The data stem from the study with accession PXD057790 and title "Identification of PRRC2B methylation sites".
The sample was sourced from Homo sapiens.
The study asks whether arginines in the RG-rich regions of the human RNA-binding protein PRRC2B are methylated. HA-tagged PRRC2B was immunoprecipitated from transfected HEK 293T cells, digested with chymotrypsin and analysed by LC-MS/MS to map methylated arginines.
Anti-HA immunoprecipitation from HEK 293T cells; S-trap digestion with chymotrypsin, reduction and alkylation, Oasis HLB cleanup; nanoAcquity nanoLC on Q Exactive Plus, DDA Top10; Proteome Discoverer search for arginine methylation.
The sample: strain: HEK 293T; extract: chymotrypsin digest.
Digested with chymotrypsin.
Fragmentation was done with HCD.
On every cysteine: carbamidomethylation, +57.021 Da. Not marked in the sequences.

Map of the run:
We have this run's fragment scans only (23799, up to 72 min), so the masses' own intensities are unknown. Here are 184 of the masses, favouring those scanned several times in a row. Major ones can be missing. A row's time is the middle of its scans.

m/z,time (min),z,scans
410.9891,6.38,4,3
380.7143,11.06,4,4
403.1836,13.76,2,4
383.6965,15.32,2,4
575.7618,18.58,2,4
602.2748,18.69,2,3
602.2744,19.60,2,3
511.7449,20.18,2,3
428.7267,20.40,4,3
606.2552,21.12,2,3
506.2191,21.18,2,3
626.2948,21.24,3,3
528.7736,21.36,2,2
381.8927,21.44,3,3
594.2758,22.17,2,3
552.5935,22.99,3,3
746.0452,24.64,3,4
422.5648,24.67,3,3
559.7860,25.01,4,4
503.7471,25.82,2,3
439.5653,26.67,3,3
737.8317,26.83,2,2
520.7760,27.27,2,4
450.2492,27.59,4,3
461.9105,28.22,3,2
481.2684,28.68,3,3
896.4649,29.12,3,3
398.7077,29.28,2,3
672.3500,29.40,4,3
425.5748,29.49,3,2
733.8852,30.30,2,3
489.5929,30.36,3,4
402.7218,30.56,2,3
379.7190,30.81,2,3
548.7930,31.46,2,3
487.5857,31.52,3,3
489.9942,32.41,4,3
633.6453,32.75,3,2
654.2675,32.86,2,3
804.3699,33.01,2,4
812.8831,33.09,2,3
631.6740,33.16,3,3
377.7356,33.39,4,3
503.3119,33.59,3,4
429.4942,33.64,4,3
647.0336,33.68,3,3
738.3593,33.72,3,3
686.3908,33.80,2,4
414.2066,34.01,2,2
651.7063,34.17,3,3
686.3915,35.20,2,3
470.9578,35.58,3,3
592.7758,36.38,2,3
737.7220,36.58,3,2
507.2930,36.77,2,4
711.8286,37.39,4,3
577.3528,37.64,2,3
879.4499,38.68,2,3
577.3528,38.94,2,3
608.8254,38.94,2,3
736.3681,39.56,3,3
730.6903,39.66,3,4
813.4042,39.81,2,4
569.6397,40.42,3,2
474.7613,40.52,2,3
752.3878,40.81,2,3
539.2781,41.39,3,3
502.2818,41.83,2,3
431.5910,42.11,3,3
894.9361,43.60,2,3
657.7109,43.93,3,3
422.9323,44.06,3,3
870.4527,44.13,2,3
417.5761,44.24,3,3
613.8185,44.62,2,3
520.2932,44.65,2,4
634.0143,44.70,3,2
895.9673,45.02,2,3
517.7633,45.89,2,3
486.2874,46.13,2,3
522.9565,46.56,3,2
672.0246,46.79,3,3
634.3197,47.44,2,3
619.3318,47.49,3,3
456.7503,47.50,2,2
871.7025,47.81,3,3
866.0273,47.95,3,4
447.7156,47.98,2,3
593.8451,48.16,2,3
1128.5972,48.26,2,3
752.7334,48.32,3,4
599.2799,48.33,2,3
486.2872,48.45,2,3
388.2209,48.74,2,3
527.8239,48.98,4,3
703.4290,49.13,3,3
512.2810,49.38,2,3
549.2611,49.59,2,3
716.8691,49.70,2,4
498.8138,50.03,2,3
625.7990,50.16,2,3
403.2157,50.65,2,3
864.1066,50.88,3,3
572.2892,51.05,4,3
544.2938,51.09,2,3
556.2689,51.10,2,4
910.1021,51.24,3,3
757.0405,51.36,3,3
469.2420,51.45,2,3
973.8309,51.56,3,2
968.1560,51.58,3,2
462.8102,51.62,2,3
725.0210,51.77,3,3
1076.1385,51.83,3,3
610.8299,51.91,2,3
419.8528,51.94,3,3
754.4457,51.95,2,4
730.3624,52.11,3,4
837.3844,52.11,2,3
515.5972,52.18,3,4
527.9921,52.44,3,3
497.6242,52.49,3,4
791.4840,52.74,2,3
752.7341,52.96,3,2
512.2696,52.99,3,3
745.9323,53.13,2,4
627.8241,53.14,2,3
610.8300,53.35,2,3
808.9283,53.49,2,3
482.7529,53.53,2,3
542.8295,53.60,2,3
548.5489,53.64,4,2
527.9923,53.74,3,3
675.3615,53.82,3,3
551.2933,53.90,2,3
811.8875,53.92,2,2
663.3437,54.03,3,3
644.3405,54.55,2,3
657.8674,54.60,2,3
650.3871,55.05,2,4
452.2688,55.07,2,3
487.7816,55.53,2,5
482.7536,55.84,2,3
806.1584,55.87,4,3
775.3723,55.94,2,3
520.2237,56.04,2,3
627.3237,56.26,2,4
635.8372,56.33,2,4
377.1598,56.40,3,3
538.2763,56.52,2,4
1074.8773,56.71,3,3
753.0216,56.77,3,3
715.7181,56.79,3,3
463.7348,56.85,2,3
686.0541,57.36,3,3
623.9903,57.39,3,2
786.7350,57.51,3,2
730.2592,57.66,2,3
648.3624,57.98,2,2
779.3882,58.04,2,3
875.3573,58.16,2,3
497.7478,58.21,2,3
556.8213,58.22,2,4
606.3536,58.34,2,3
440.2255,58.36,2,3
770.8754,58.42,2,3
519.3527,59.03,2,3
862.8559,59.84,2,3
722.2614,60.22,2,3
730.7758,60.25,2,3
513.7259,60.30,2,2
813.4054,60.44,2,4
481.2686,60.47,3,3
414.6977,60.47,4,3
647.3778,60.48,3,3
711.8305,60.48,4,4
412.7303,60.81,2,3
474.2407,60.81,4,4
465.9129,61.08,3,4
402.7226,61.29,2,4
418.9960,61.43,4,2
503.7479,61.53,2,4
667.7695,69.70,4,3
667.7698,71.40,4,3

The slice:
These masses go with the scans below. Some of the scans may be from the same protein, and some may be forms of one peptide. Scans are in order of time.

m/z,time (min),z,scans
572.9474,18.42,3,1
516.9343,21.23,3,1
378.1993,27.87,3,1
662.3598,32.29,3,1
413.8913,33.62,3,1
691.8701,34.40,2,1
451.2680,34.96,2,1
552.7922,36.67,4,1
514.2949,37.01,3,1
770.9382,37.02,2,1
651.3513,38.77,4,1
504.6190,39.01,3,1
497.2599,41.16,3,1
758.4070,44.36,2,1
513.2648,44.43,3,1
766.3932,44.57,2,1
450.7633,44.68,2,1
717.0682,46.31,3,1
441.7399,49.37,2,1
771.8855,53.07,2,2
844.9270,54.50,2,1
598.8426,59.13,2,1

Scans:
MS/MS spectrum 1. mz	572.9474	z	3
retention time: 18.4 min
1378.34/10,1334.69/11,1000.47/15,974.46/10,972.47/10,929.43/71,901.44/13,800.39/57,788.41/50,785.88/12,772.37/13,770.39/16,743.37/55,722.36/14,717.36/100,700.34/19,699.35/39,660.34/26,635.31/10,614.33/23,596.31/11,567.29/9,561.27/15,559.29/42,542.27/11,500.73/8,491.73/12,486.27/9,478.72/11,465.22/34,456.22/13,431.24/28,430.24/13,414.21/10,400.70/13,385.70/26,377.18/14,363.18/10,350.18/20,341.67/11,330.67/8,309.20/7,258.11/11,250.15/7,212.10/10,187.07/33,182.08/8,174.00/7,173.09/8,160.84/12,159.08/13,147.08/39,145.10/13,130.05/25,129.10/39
Fragment matches: 147.08 (y1 +Q); 431.24 (y3 +RQ); 559.29 (y4 +Q); 660.34 (y5 +T); 330.67 (y5^2); 717.36 (y6 +G); 788.41 (y7 +A); 974.46 (y9 +GE); 173.09 (b2 +TA); 430.24 (b4 +RT); 614.33 (b6 +PS); 743.37 (b7 +E); 800.39 (b8 +G); 400.70 (b8^2); 929.43 (b9 +E); 465.22 (b9^2); 1000.47 (b10 +A); 500.73 (b10^2); 785.88 (b15^2); 130.05 (y1-NH3); 258.11 (y2-NH3); 414.21 (y3-NH3); 542.27 (y4-NH3); 699.35 (y6-H2O); 700.34 (y6-NH3); 350.18 (y6-H2O^2); 770.39 (y7-H2O); 385.70 (y7-H2O^2); 478.72 (y9-H2O^2); 596.31 (b6-H2O); 363.18 (b7-H2O^2); 456.22 (b9-H2O^2); 491.73 (b10-H2O^2); 145.10 (a2); 901.44 (a9); 972.47 (a10); 159.08 (int. GT); 187.07 (int. EG)
Candidate peptides:
#1 TARTPSEGEAGTQRQQ - 99%

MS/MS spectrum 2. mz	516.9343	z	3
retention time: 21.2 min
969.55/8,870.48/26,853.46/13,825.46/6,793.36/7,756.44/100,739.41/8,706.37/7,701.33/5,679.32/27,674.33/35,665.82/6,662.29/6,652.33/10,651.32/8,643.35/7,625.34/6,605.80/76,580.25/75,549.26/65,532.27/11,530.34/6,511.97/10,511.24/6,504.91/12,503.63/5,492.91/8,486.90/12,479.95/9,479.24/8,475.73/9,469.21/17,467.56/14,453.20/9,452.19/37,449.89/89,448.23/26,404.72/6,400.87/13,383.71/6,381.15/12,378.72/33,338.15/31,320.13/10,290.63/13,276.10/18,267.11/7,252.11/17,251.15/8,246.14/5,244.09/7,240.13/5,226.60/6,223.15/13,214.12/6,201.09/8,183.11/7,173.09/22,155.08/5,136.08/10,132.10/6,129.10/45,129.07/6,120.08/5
Fragment matches: 132.10 (y1 +L); 246.14 (y2 +N); 530.34 (y4 +RK); 756.44 (y6 +PE); 378.72 (y6^2); 870.48 (y7 +N); 969.55 (y8 +V); 706.37 (y12^2); 252.11 (b2 +HN); 381.15 (b3 +E); 452.19 (b4 +A); 226.60 (b4^2); 580.25 (b5 +Q); 290.63 (b5^2); 679.32 (b6 +V); 793.36 (b7 +N); 652.33 (b11^2); 739.41 (y6-NH3); 853.46 (y7-NH3); 662.29 (b6-NH3); 651.32 (a6); 625.34 (int. PERKN)
Candidate peptides:
#1 HNEAQVNPERKNL - 99%

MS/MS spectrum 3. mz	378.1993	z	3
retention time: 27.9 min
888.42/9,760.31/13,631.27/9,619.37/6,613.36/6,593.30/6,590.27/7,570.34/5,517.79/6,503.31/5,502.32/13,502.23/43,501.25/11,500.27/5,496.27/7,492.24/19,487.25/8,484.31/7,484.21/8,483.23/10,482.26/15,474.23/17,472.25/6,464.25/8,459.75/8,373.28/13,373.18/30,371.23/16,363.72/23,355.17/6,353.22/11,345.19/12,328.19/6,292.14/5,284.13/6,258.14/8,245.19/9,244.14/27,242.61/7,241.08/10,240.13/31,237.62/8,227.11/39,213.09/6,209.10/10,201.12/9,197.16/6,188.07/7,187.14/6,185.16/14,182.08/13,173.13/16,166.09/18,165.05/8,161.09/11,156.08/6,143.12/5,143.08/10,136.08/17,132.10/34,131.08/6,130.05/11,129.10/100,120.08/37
Fragment matches: 132.10 (y1 +L); 245.19 (y2 +L); 373.28 (y3 +K); 187.14 (y3^2); 502.32 (y4 +E); 244.14 (b2 +SR); 373.18 (b3 +E); 502.23 (b4 +E); 631.27 (b5 +E); 760.31 (b6 +E); 501.25 (b8^2 +KL); 484.31 (y4-H2O); 613.36 (y5-H2O); 227.11 (b2-NH3); 355.17 (b3-H2O); 484.21 (b4-H2O); 242.61 (b4-H2O^2); 492.24 (b8-H2O^2); 345.19 (a3); 474.23 (a4); 353.22 (int. EKL-H2O); 371.23 (int. EKL); 500.27 (int. EEKL)
Candidate peptides:
#1 SREEEEKLL - 99%

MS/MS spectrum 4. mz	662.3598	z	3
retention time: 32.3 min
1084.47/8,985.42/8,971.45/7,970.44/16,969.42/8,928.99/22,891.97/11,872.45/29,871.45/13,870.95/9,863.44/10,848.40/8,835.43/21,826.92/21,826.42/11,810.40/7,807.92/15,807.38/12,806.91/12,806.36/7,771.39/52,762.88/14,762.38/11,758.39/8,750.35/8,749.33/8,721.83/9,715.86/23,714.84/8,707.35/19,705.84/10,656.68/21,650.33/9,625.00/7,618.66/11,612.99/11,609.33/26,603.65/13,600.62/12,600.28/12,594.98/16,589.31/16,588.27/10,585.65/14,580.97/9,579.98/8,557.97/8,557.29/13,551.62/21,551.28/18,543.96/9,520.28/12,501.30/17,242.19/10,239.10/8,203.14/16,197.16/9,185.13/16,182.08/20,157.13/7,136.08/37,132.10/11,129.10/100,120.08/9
Fragment matches: 132.10 (y1 +L); 203.14 (y2 +A); 758.39 (y13^2); 807.92 (y14^2 +V); 872.45 (y15^2 +E); 928.99 (y16^2 +L); 242.19 (b2 +KL); 650.33 (b11^2); 707.35 (b12^2 +N); 771.39 (b13^2 +K); 835.43 (b14^2 +Q); 891.97 (b15^2 +I); 185.13 (y2-H2O); 863.44 (y15-H2O^2); 762.88 (b13-NH3^2); 826.42 (b14-H2O^2); 826.92 (b14-NH3^2); 656.68 (parent-NH3^3)
Candidate peptides:
#1 KLEVQATDREENKQIAL - 99%

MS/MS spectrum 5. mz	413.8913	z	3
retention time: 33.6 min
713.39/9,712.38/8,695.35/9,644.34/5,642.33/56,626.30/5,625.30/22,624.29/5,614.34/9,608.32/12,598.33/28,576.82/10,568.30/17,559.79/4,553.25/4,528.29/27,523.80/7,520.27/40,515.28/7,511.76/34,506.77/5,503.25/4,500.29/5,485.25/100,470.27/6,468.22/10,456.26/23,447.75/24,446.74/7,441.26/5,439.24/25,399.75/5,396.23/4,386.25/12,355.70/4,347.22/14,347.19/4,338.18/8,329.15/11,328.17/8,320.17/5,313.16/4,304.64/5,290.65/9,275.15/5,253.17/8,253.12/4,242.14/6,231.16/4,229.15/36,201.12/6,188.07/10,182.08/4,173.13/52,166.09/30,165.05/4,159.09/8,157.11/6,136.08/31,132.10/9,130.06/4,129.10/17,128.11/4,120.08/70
Fragment matches: 166.09 (y1 +F); 329.15 (y2 +Y); 485.25 (y3 +R); 598.33 (y4 +I); 712.38 (y5 +N); 520.27 (y8^2 +RGN); 347.19 (y8^3); 576.82 (y9^2 +I); 201.12 (b2 +SI); 528.29 (b5 +RGN); 642.33 (b6 +N); 456.26 (b8^2 +IR); 468.22 (y3-NH3); 695.35 (y5-NH3); 511.76 (y8-NH3^2); 568.30 (y9-NH3^2); 625.30 (b6-NH3); 313.16 (b6-NH3^2); 447.75 (b8-NH3^2); 173.13 (a2); 500.29 (a5); 614.34 (a6); 320.17 (int. RY); 328.17 (int. RGN); 441.26 (int. IRGN); 120.08 (F immonium); 136.08 (Y immonium)
Candidate peptides:
#1 SIRGNNIRYF - 99%

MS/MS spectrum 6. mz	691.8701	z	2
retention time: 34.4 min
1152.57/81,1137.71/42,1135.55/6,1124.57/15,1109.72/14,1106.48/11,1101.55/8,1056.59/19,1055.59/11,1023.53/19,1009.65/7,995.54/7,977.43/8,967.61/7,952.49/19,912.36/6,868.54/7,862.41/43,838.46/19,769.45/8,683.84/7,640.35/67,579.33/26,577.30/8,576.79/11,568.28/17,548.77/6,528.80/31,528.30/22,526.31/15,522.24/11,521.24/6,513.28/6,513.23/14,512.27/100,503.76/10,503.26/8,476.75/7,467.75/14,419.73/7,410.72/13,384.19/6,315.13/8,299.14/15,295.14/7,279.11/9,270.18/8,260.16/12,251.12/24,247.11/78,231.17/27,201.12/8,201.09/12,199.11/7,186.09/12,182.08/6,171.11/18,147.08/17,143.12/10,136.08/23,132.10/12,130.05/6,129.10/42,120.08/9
Fragment matches: 132.10 (y1 +L); 231.17 (y2 +V); 526.31 (b5); 640.35 (b6 +N); 838.46 (b8 +PT); 419.73 (b8^2); 952.49 (b9 +N); 476.75 (b9^2); 1023.53 (b10 +A); 512.27 (b10^2); 1152.57 (b11 +E); 576.79 (b11^2); 410.72 (b8-H2O^2); 467.75 (b9-H2O^2); 503.26 (b10-H2O^2); 503.76 (b10-NH3^2); 1135.55 (b11-NH3); 568.28 (b11-NH3^2); 315.13 (int. NAE); 384.19 (int. PTNA); 513.23 (int. PTNAE)
Candidate peptides:
#1 RALGQNPTNAEVL - 99%

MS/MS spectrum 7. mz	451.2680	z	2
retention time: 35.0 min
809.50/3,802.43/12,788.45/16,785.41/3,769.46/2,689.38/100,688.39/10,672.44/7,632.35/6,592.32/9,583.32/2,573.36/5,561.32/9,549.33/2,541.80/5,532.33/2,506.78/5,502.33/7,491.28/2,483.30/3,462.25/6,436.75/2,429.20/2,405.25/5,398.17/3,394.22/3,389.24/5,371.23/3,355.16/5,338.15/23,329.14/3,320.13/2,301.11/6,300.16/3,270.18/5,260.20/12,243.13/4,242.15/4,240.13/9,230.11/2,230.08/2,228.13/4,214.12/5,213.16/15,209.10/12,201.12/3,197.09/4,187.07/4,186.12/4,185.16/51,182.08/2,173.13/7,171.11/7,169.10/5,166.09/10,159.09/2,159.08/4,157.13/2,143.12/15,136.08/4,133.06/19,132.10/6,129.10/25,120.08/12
Fragment matches: 462.25 (y4); 561.32 (y5 +V); 632.35 (y6 +A); 689.38 (y7 +G); 788.45 (y8 +V); 213.16 (b2 +IV); 270.18 (b3 +G); 185.16 (a2); 228.13 (int. VGA)
Candidate peptides:
#1 IVGAVVRGM - 99%

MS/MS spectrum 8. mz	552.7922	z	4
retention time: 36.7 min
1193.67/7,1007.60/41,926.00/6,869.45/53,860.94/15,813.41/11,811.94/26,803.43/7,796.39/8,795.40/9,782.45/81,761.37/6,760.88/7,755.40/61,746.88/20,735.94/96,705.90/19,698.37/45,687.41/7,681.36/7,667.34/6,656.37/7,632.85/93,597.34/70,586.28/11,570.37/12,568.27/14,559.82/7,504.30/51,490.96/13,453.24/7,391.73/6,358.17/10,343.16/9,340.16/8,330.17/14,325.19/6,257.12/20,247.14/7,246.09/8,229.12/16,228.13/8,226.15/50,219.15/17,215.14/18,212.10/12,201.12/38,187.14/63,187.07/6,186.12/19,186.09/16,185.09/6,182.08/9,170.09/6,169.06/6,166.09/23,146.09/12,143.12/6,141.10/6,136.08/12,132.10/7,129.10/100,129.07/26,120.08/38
Fragment matches: 132.10 (y1 +L); 570.37 (y5); 782.45 (y7 +PD); 391.73 (y7^2); 1007.60 (y9 +PK); 504.30 (y9^2); 1193.67 (y11 +GE); 597.34 (y11^2); 632.85 (y12^2 +A); 698.37 (y13^2 +M); 755.40 (y14^2 +N); 811.94 (y15^2 +I); 869.45 (y16^2 +D); 926.00 (y17^2 +L); 129.07 (b2 +AG); 257.12 (b3 +Q); 358.17 (b4 +T); 586.28 (b6 +LD); 813.41 (b8 +IN); 559.82 (y10-H2O^2); 746.88 (y14-NH3^2); 803.43 (y15-NH3^2); 860.94 (y16-NH3^2); 340.16 (b4-H2O); 453.24 (b5-H2O); 568.27 (b6-H2O); 681.36 (b7-H2O); 795.40 (b8-H2O); 796.39 (b8-NH3); 169.06 (int. GE-H2O); 186.09 (int. GQ); 186.12 (int. KG); 187.07 (int. GE); 187.14 (int. TL-CO); 201.12 (int. LD-CO); 215.14 (int. TL); 226.15 (int. PK); 228.13 (int. IN); 229.12 (int. LD); 246.09 (int. NM); 330.17 (int. TLD); 343.16 (int. DIN)
Candidate peptides:
#1 AGQTLDINMAGEPKPDRPKGL - 99%

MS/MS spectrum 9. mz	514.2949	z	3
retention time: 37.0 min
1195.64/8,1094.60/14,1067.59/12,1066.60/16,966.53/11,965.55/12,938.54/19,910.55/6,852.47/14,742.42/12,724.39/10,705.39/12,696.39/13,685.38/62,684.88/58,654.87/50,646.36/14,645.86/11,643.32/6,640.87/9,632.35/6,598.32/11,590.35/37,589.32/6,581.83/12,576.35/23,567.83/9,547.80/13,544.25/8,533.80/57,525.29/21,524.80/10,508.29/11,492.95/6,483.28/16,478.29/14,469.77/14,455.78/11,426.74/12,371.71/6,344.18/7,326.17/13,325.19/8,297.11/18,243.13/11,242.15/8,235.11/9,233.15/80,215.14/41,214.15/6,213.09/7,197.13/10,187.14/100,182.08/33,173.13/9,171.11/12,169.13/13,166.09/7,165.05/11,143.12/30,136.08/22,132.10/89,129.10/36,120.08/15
Fragment matches: 132.10 (y1 +L); 233.15 (y2 +T); 215.14 (b2 +TL); 742.42 (b6); 371.71 (b6^2); 938.54 (b8 +PV); 469.77 (b8^2); 1066.60 (b9 +Q); 533.80 (b9^2); 590.35 (b10^2 +L); 654.87 (b11^2 +E); 705.39 (b12^2 +T); 344.18 (y3-H2O); 197.13 (b2-H2O); 524.80 (b9-H2O^2); 525.29 (b9-NH3^2); 581.83 (b10-NH3^2); 645.86 (b11-H2O^2); 646.36 (b11-NH3^2); 696.39 (b12-H2O^2); 187.14 (a2); 508.29 (parent-H2O^3); 214.15 (int. QL-CO); 242.15 (int. QL); 243.13 (int. LE); 325.19 (int. PVQ); 326.17 (int. EPV)
Candidate peptides:
#1 TLKNREPVQLETL - 99%

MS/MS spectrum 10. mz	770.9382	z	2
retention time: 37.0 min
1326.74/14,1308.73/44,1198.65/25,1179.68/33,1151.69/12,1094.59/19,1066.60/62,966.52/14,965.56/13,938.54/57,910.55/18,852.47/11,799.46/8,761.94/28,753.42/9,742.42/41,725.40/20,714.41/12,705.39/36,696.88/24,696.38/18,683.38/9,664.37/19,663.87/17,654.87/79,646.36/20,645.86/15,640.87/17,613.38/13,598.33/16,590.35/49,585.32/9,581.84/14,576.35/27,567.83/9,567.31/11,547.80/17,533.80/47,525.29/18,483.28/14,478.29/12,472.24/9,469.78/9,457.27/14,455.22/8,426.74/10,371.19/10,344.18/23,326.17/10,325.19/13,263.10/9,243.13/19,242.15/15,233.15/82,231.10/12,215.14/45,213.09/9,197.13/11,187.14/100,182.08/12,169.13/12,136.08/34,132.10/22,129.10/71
Same neutral mass as scan 9, at another charge and at about the same time. The peaks in common include that scan's b8^2, b9, b9^2, b10^2, b11^2, b12^2, y1 and y2.
Fragment matches: 132.10 (y1 +L); 233.15 (y2 +T); 799.46 (y7); 1198.65 (y10 +NRE); 1326.74 (y11 +K); 663.87 (y11^2); 215.14 (b2 +TL); 742.42 (b6); 938.54 (b8 +PV); 469.78 (b8^2); 1066.60 (b9 +Q); 533.80 (b9^2); 1179.68 (b10 +L); 590.35 (b10^2); 1308.73 (b11 +E); 654.87 (b11^2); 705.39 (b12^2 +T); 344.18 (y3-H2O); 197.13 (b2-H2O); 725.40 (b6-NH3); 525.29 (b9-NH3^2); 581.84 (b10-NH3^2); 645.86 (b11-H2O^2); 646.36 (b11-NH3^2); 696.38 (b12-H2O^2); 696.88 (b12-NH3^2); 187.14 (a2); 910.55 (a8); 1151.69 (a10); 761.94 (parent-H2O^2); 213.09 (int. ET-H2O); 231.10 (int. ET); 242.15 (int. QL); 243.13 (int. LE); 325.19 (int. PVQ); 326.17 (int. EPV); 371.19 (int. QLE); 472.24 (int. QLET); 567.31 (int. PVQLE); 664.37 (y11^2 iso1)
Candidate peptides:
#1 TLKNREPVQLETL - 99%

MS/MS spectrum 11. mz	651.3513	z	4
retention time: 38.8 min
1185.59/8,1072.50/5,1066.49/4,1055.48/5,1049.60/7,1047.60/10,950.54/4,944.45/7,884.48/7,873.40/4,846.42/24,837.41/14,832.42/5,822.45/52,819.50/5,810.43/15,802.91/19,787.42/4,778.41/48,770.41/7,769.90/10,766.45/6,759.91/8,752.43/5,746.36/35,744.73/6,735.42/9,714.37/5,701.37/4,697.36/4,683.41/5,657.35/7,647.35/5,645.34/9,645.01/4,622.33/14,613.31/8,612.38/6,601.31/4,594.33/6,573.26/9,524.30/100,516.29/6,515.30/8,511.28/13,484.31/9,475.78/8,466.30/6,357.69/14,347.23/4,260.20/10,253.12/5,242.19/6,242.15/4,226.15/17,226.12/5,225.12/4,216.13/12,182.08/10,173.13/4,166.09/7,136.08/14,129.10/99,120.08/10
Fragment matches: 166.09 (y1 +F); 622.33 (y5); 735.42 (y6 +I); 822.45 (y7 +S); 950.54 (y8 +K); 475.78 (y8^2); 1047.60 (y9 +P); 524.30 (y9^2); 759.91 (y13^2); 810.43 (y14^2 +T); 744.73 (y20^3); 787.42 (y21^3 +K); 484.31 (b4); 612.38 (b5 +Q); 683.41 (b6 +A); 884.48 (b8 +SN); 778.41 (b14^2); 515.30 (y9-H2O^2); 225.12 (b2-H2O); 466.30 (b4-H2O); 752.43 (b7-H2O); 769.90 (b14-NH3^2); 216.13 (int. KS); 226.15 (int. PK); 242.15 (int. LQ); 242.19 (int. LK); 120.08 (F immonium)
Candidate peptides:
#1 [Acetyl]-SLKLQASNVTNKNDPKSINSRVF - 99%

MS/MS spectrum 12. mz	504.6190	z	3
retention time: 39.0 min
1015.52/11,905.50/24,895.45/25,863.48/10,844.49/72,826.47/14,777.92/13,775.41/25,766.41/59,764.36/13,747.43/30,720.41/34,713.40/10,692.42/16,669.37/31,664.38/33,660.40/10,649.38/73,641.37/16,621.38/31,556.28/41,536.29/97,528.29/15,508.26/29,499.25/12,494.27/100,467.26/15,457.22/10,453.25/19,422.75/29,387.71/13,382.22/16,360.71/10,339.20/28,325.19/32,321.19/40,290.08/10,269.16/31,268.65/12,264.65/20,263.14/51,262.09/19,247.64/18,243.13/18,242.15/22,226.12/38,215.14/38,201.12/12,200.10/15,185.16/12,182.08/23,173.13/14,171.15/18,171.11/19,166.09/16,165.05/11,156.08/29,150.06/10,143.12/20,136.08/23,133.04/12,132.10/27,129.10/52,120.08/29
Fragment matches: 156.08 (y1 +H); 269.16 (y2 +L); 494.27 (y4 +PQ); 247.64 (y4^2); 664.38 (y6 +GL); 863.48 (y8 +AQ); 382.22 (b4); 536.29 (b6 +PG); 268.65 (b6^2); 649.38 (b7 +L); 720.41 (b8 +A); 360.71 (b8^2); 905.50 (b10 +QG); 453.25 (b10^2); 775.41 (y7-NH3); 621.38 (a7); 692.42 (a8); 226.12 (int. APG); 242.15 (int. GLA); 339.20 (int. LPQ); 467.26 (int. PGLAQ)
Candidate peptides:
#1 RAPGPGLAQGLPQLH - 99%

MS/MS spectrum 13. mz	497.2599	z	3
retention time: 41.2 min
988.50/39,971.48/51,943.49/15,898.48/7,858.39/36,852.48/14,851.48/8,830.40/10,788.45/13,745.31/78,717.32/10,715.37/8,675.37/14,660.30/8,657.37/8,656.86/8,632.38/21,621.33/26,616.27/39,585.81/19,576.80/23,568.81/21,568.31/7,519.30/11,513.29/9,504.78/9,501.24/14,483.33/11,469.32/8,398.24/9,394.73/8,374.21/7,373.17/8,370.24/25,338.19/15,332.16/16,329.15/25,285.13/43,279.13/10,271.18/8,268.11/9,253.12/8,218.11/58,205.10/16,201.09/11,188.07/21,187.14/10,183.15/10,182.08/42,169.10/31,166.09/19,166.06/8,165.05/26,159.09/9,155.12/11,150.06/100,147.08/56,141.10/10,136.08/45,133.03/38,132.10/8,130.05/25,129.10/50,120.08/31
Fragment matches: 150.06 (y1 +M); 519.30 (y5); 632.38 (y6 +L); 501.24 (b4); 616.27 (b5 +D); 745.31 (b6 +E); 858.39 (b7 +I); 971.48 (b8 +L); 585.81 (b10^2 +KA); 621.33 (b11^2 +A); 576.80 (b10-H2O^2); 717.32 (a6); 830.40 (a7); 943.49 (a8); 271.18 (int. KAA); 370.24 (int. KAAV)
Candidate peptides:
#1 RNTEDEILKAAVM - 99%

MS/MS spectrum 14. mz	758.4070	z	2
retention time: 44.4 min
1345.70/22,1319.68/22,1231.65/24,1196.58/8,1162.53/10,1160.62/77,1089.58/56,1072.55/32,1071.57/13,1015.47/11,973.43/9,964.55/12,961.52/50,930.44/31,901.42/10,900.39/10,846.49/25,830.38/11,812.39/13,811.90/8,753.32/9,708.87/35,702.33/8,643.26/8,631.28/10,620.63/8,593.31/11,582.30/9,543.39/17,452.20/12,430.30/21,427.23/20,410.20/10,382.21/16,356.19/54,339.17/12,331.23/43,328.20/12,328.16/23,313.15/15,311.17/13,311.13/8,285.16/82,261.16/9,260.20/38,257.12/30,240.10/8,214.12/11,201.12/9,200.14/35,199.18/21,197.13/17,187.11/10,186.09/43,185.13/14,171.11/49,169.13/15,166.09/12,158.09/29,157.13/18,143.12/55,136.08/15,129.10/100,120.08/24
Fragment matches: 260.20 (y2 +KL); 331.23 (y3 +A); 430.30 (y4 +V); 543.39 (y5 +L); 846.49 (y8 +STD); 961.52 (y9 +D); 1089.58 (y10 +Q); 1160.62 (y11 +A); 1231.65 (y12 +A); 1345.70 (y13 +N); 171.11 (b2 +AV); 285.16 (b3 +N); 356.19 (b4 +A); 427.23 (b5 +A); 1071.57 (y10-H2O); 1072.55 (y10-NH3); 339.17 (b4-NH3); 410.20 (b5-NH3); 143.12 (a2); 328.20 (a4); 158.09 (int. NA-CO); 186.09 (int. NA); 200.14 (int. AK); 214.12 (int. VN); 257.12 (int. NAA)
Candidate peptides:
#1 AVNAAQDSTDLVAKL - 99%

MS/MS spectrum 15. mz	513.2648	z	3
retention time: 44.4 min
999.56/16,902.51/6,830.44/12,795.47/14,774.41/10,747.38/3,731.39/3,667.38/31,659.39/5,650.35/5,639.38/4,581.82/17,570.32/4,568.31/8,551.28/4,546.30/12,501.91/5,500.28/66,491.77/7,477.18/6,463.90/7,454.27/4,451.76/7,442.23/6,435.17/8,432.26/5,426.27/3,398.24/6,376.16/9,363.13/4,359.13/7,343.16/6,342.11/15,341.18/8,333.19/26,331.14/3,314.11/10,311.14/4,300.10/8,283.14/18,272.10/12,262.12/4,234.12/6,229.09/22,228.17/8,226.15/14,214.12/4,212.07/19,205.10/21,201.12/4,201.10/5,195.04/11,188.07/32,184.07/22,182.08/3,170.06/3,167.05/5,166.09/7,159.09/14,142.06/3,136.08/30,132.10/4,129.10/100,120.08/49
Fragment matches: 205.10 (y1 +W); 333.19 (y2 +K); 432.26 (y3 +V); 546.30 (y4 +N); 774.41 (y6 +DI); 902.51 (y7 +K); 451.76 (y7^2); 999.56 (y8 +P); 500.28 (y8^2); 581.82 (y9^2 +Y); 229.09 (b2 +NN); 376.16 (b3 +F); 491.77 (y8-NH3^2); 212.07 (b2-NH3); 359.13 (b3-NH3); 201.10 (a2); 214.12 (int. NV); 226.15 (int. PK); 228.17 (int. VK); 234.12 (int. NF-CO); 262.12 (int. NF); 283.14 (int. FY-CO); 311.14 (int. FY); 341.18 (int. PKD); 343.16 (int. DIN); 442.23 (int. DINV); 454.27 (int. PKDI); 568.31 (int. PKDIN); 667.38 (int. PKDINV); 120.08 (F immonium); 136.08 (Y immonium); 159.09 (W immonium)
Candidate peptides:
#1 NNFYPKDINVKW - 99%

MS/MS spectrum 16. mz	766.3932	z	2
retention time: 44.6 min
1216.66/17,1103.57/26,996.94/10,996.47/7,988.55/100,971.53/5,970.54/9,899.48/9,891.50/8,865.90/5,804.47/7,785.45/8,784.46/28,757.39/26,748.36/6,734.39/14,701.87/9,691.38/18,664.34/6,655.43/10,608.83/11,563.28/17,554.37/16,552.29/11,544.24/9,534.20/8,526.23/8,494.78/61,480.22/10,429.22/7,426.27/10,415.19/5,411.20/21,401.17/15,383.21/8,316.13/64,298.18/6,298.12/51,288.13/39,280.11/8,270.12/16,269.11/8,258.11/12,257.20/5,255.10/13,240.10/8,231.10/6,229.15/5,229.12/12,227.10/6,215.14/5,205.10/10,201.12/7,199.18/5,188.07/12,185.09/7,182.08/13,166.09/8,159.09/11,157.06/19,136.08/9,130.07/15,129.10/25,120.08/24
Fragment matches: 205.10 (y1 +W); 563.28 (y4 +KTE); 691.38 (y5 +K); 804.47 (y6 +I); 891.50 (y7 +S); 988.55 (y8 +P); 494.78 (y8^2); 1103.57 (y9 +D); 552.29 (y9^2); 1216.66 (y10 +L); 608.83 (y10^2); 701.87 (y11^2 +W); 316.13 (b2 +EW); 429.22 (b3 +L); 544.24 (b4 +D); 664.34 (b11^2); 970.54 (y8-H2O); 298.12 (b2-H2O); 411.20 (b3-H2O); 526.23 (b4-H2O); 288.13 (a2); 757.39 (parent-H2O^2); 185.09 (int. PS); 201.12 (int. SI); 229.12 (int. LD); 231.10 (int. TE); 257.20 (int. KK); 298.18 (int. PSI); 415.19 (int. WLD); 426.27 (int. PSIK); 554.37 (int. PSIKK); 159.09 (W immonium)
Candidate peptides:
#1 EWLDPSIKKTEW - 99%

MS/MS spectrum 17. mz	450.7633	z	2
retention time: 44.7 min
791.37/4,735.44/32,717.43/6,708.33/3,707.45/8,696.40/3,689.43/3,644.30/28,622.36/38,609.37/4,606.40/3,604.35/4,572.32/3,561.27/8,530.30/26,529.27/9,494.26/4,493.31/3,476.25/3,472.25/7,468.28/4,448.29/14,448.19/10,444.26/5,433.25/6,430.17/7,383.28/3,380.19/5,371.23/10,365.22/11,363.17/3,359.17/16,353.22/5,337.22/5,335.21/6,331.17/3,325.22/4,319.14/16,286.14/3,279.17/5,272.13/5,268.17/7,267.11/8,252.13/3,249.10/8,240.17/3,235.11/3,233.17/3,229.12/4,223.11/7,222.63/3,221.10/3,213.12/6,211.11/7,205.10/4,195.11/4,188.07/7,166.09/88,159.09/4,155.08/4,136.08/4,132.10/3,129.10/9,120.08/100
Fragment matches: 166.09 (y1 +F); 279.17 (y2 +L); 433.25 (y4 +PG); 530.30 (y5 +P); 371.23 (b3 +KIE); 468.28 (b4 +P); 622.36 (b6 +PG); 735.44 (b7 +L); 353.22 (b3-H2O); 604.35 (b6-H2O); 717.43 (b7-H2O); 707.45 (a7); 155.08 (int. PG); 195.11 (int. PP); 252.13 (int. PPG); 268.17 (int. PGL); 365.22 (int. PPGL); 120.08 (F immonium)
Candidate peptides:
#1 KIEPPGLF - 99%
Likely also present: RDSLGDFIEHY, 3+, precursor 451.21. Ions: 272.13 (b2); 319.14 (y2); 359.17 (b3); 448.19 (y3); 472.25 (b4); 529.27 (b5); 561.27 (y4); 644.30 (b6); 791.37 (b7)

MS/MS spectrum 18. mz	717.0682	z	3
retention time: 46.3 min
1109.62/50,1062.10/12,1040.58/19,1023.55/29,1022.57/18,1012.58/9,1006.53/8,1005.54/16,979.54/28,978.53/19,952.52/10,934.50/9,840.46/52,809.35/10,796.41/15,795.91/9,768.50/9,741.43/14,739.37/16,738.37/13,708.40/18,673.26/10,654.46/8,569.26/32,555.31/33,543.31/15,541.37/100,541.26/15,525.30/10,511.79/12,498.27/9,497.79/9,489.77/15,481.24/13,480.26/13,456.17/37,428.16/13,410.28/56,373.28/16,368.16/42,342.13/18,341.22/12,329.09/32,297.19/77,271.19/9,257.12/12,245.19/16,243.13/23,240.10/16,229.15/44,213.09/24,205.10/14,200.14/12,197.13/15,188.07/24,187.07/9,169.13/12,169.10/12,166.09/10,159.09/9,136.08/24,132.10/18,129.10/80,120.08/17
Fragment matches: 132.10 (y1 +L); 245.19 (y2 +I); 373.28 (y3 +K); 541.37 (y5 +PA); 271.19 (y5^2); 654.46 (y6 +I); 768.50 (y7 +N); 1012.58 (y9 +DE); 1109.62 (y10 +P); 555.31 (y10^2); 257.12 (b2 +QQ); 498.27 (b4 +QL); 1040.58 (b9); 497.79 (y9-H2O^2); 240.10 (b2-NH3); 368.16 (b3-NH3); 480.26 (b4-H2O); 481.24 (b4-NH3); 738.37 (b6-NH3); 952.52 (b8-NH3); 1022.57 (b9-H2O); 1023.55 (b9-NH3); 511.79 (b9-H2O^2); 739.37 (b13-H2O^2); 795.91 (b14-H2O^2); 796.41 (b14-NH3^2); 297.19 (int. PAK); 342.13 (int. PDE); 410.28 (int. IPAK); 456.17 (int. PDEN); 569.26 (int. PDENI)
Candidate peptides:
#1 QQQLKELTAPDENIPAKIL - 99%

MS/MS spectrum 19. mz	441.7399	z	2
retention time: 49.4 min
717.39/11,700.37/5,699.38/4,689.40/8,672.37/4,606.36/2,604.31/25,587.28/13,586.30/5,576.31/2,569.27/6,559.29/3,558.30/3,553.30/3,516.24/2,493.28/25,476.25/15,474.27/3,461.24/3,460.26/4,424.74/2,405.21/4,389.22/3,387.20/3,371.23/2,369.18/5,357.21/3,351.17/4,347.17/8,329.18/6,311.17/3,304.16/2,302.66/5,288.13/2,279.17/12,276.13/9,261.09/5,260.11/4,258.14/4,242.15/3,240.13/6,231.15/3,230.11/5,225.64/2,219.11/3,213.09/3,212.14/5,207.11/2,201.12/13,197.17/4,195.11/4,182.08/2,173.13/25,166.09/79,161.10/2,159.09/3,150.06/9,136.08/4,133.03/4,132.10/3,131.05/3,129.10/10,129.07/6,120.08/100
Fragment matches: 166.09 (y1 +F); 279.17 (y2 +L); 258.14 (b2 +KE); 329.18 (b3 +A); 476.25 (b4 +F); 604.31 (b5 +Q); 302.66 (b5^2); 717.39 (b6 +L); 389.22 (y3-H2O); 240.13 (b2-H2O); 311.17 (b3-H2O); 230.11 (b4-NH3^2); 586.30 (b5-H2O); 587.28 (b5-NH3); 699.38 (b6-H2O); 700.37 (b6-NH3); 576.31 (a5); 689.40 (a6); 219.11 (int. AF); 242.15 (int. QL); 276.13 (int. FQ); 347.17 (int. AFQ); 460.26 (int. AFQL); 120.08 (F immonium)
Candidate peptides:
#1 KEAFQLF - 85%

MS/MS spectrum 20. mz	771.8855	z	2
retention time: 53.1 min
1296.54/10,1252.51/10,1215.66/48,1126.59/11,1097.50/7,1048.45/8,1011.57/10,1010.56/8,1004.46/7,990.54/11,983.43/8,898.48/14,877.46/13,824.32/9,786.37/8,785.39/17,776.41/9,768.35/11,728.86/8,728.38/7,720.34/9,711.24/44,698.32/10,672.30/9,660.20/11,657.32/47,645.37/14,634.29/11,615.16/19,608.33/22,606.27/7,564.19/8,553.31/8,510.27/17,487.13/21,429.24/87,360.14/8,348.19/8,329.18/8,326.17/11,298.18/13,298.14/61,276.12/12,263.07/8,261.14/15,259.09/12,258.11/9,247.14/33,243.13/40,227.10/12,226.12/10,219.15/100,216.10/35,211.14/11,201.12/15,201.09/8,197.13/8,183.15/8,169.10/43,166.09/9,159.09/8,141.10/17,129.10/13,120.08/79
Fragment matches: 261.14 (y2 +EL); 429.24 (y4 +PA); 672.30 (b6); 785.39 (b7 +L); 243.13 (y2-H2O); 298.14 (b3-H2O); 768.35 (b7-NH3); 983.43 (b9-H2O); 1097.50 (b10-NH3); 201.12 (a2); 329.18 (int. QLS)
Candidate peptides:
#1 DLSNNQLSEIPAEL - 90%

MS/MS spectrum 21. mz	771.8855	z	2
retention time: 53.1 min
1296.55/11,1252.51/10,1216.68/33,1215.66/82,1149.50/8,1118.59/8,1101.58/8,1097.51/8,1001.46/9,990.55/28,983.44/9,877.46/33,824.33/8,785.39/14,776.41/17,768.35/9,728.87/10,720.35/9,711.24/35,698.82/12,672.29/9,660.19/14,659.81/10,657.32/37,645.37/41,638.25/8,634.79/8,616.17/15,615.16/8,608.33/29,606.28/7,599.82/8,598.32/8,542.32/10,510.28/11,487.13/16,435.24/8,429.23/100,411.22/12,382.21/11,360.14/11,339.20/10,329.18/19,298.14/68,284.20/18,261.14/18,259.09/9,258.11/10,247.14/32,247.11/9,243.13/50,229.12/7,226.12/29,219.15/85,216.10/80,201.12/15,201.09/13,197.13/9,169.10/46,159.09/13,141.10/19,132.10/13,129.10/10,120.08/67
The same precursor as scan 20 and at about the same time. The peaks in common include scan 20's b6, b7, y2 and y4.
Fragment matches: 132.10 (y1 +L); 261.14 (y2 +E); 429.23 (y4 +PA); 542.32 (y5 +I); 229.12 (b2 +DL); 672.29 (b6); 785.39 (b7 +L); 1001.46 (b9 +SE); 243.13 (y2-H2O); 411.22 (y4-H2O); 298.14 (b3-H2O); 768.35 (b7-NH3); 983.44 (b9-H2O); 1097.51 (b10-NH3); 201.12 (a2); 329.18 (int. QLS)
Candidate peptides:
#1 DLSNNQLSEIPAEL - 99%

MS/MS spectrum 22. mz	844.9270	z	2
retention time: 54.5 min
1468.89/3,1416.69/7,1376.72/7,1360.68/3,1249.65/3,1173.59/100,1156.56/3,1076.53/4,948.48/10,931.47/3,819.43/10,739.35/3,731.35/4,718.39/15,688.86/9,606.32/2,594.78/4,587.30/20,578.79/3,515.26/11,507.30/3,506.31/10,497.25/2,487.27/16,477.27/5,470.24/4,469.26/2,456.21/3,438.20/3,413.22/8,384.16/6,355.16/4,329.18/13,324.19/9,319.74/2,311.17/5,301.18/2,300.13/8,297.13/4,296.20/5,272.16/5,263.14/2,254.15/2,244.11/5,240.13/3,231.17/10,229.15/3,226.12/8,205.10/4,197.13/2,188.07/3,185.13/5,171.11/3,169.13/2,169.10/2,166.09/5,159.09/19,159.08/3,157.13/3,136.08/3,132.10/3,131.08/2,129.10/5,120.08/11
Fragment matches: 166.09 (y1 +F); 506.31 (y4 +LAR); 718.39 (y6 +PD); 819.43 (y7 +T); 948.48 (y8 +E); 1076.53 (y9 +Q); 1173.59 (y10 +P); 587.30 (y10^2); 1416.69 (y12 +GW); 159.08 (b2 +SA); 272.16 (b3 +L); 329.18 (b4 +G); 515.26 (b5 +W); 1156.56 (y10-NH3); 578.79 (y10-NH3^2); 254.15 (b3-H2O); 311.17 (b4-H2O); 497.25 (b5-H2O); 131.08 (a2); 301.18 (a4); 487.27 (a5); 157.13 (int. AL-CO); 171.11 (int. LG); 185.13 (int. AL); 226.12 (int. PQ); 244.11 (int. GW); 355.16 (int. PQE); 456.21 (int. PQET); 120.08 (F immonium); 159.09 (W immonium)
Candidate peptides:
#1 SALGWPQETPDLARF isolated at M+1 - 99%

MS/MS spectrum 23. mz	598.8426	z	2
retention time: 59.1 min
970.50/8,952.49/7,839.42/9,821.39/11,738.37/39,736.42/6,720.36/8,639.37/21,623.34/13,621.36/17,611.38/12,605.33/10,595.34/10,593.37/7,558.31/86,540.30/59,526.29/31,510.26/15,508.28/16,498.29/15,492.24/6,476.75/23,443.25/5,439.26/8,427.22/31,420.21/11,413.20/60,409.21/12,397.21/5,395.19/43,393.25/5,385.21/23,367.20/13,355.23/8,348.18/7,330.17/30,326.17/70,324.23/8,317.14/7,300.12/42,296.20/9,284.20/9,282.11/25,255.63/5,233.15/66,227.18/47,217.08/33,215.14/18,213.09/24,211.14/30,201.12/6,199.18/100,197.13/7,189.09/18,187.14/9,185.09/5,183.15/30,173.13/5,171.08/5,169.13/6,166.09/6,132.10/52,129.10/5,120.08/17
Fragment matches: 132.10 (y1 +L); 233.15 (y2 +T); 348.18 (y3 +D); 558.31 (y5 +PL); 970.50 (y9); 227.18 (b2 +IL); 324.23 (b3 +P); 439.26 (b4 +D); 526.29 (b5 +S); 639.37 (b6 +L); 736.42 (b7 +P); 215.14 (y2-H2O); 330.17 (y3-H2O); 443.25 (y4-H2O); 540.30 (y5-H2O); 952.49 (y9-H2O); 508.28 (b5-H2O); 621.36 (b6-H2O); 199.18 (a2); 498.29 (a5); 611.38 (a6); 173.13 (int. SL-CO); 183.15 (int. LP-CO); 185.09 (int. PD-CO); 189.09 (int. DT-CO); 201.12 (int. SL); 211.14 (int. LP); 213.09 (int. PD); 217.08 (int. DT); 282.11 (int. PDS-H2O); 300.12 (int. PDS); 326.17 (int. LPD); 413.20 (int. LPDS); 427.22 (int. PLDT); 510.26 (int. PDSLP); 623.34 (int. PDSLPL)
Candidate peptides:
#1 ILPDSLPLDTL - 99%

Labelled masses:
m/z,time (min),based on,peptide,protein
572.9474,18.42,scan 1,TARTPSEGEAGTQRQQ,VARS2
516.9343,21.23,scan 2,HNEAQVNPERKNL,TCP1
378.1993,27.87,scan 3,SREEEEKLL,CDC5L
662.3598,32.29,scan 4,KLEVQATDREENKQIAL,TOP1
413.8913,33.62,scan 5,SIRGNNIRYF,SNRPD1
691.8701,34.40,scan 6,RALGQNPTNAEVL,MYL6 (or a close relative)
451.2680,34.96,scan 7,IVGAVVRGM,LRRC47
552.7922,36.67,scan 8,AGQTLDINMAGEPKPDRPKGL,RALY
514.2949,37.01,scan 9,TLKNREPVQLETL,SNRPD1
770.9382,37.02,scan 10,TLKNREPVQLETL,SNRPD1
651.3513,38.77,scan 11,[Acetyl]-SLKLQASNVTNKNDPKSINSRVF,RALY
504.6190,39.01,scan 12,RAPGPGLAQGLPQLH,LRRC47
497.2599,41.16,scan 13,RNTEDEILKAAVM,CDC5L
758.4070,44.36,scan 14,AVNAAQDSTDLVAKL,TCP1
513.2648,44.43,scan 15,NNFYPKDINVKW,-
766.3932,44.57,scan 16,EWLDPSIKKTEW,CDC5L
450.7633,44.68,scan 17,KIEPPGLF,TOP1 (or a close relative)
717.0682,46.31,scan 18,QQQLKELTAPDENIPAKIL,TOP1
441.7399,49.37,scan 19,KEAFQLF,MYL6
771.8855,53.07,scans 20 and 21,DLSNNQLSEIPAEL,LRRC47
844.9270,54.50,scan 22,SALGWPQETPDLARF isolated at M+1,VARS2
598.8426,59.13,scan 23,ILPDSLPLDTL,SNRPD1

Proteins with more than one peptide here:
- Scans 1 and 22: 2 peptides of Valine--tRNA ligase, mitochondrial (VARS2, Q5ST30). These scans cover residues 595-609 and 1014-1029 of its 1063 residues.
- Scans 2 and 14: 2 peptides of T-complex protein 1 subunit alpha (TCP1, P17987). These scans cover residues 453-467 and 471-483 of its 556 residues.
- Scans 3, 13 and 16: 3 peptides of Cell division cycle 5-like protein (CDC5L, Q99459). These scans cover residues 12-24 and 52-72 of its 802 residues.
- Scans 4, 17 and 18: 3 peptides of DNA topoisomerase 1 (TOP1, P11387). These scans cover residues 354-361, 599-617 and 700-716 of its 765 residues. 1 of the peptides could also come from a close relative.
- Scans 5, 9, 10 and 23: 3 peptides of Small nuclear ribonucleoprotein Sm D1 (SNRPD1, P62314). These scans cover residues 46-79 of its 119 residues.
- Scans 6 and 19: 2 peptides of Myosin light polypeptide 6 (MYL6, P60660). These scans cover residues 13-19 and 37-49 of its 151 residues. 1 of the peptides could also come from a close relative.
- Scans 7, 12, 20 and 21: 3 peptides of Leucine-rich repeat-containing protein 47 (LRRC47, Q8N1G4). These scans cover residues 64-78, 208-221 and 336-344 of its 583 residues.
- Scans 8 and 11: 2 peptides of RNA-binding protein Raly (RALY, Q9UKM9). These scans cover residues 2-24 and 81-101 of its 306 residues.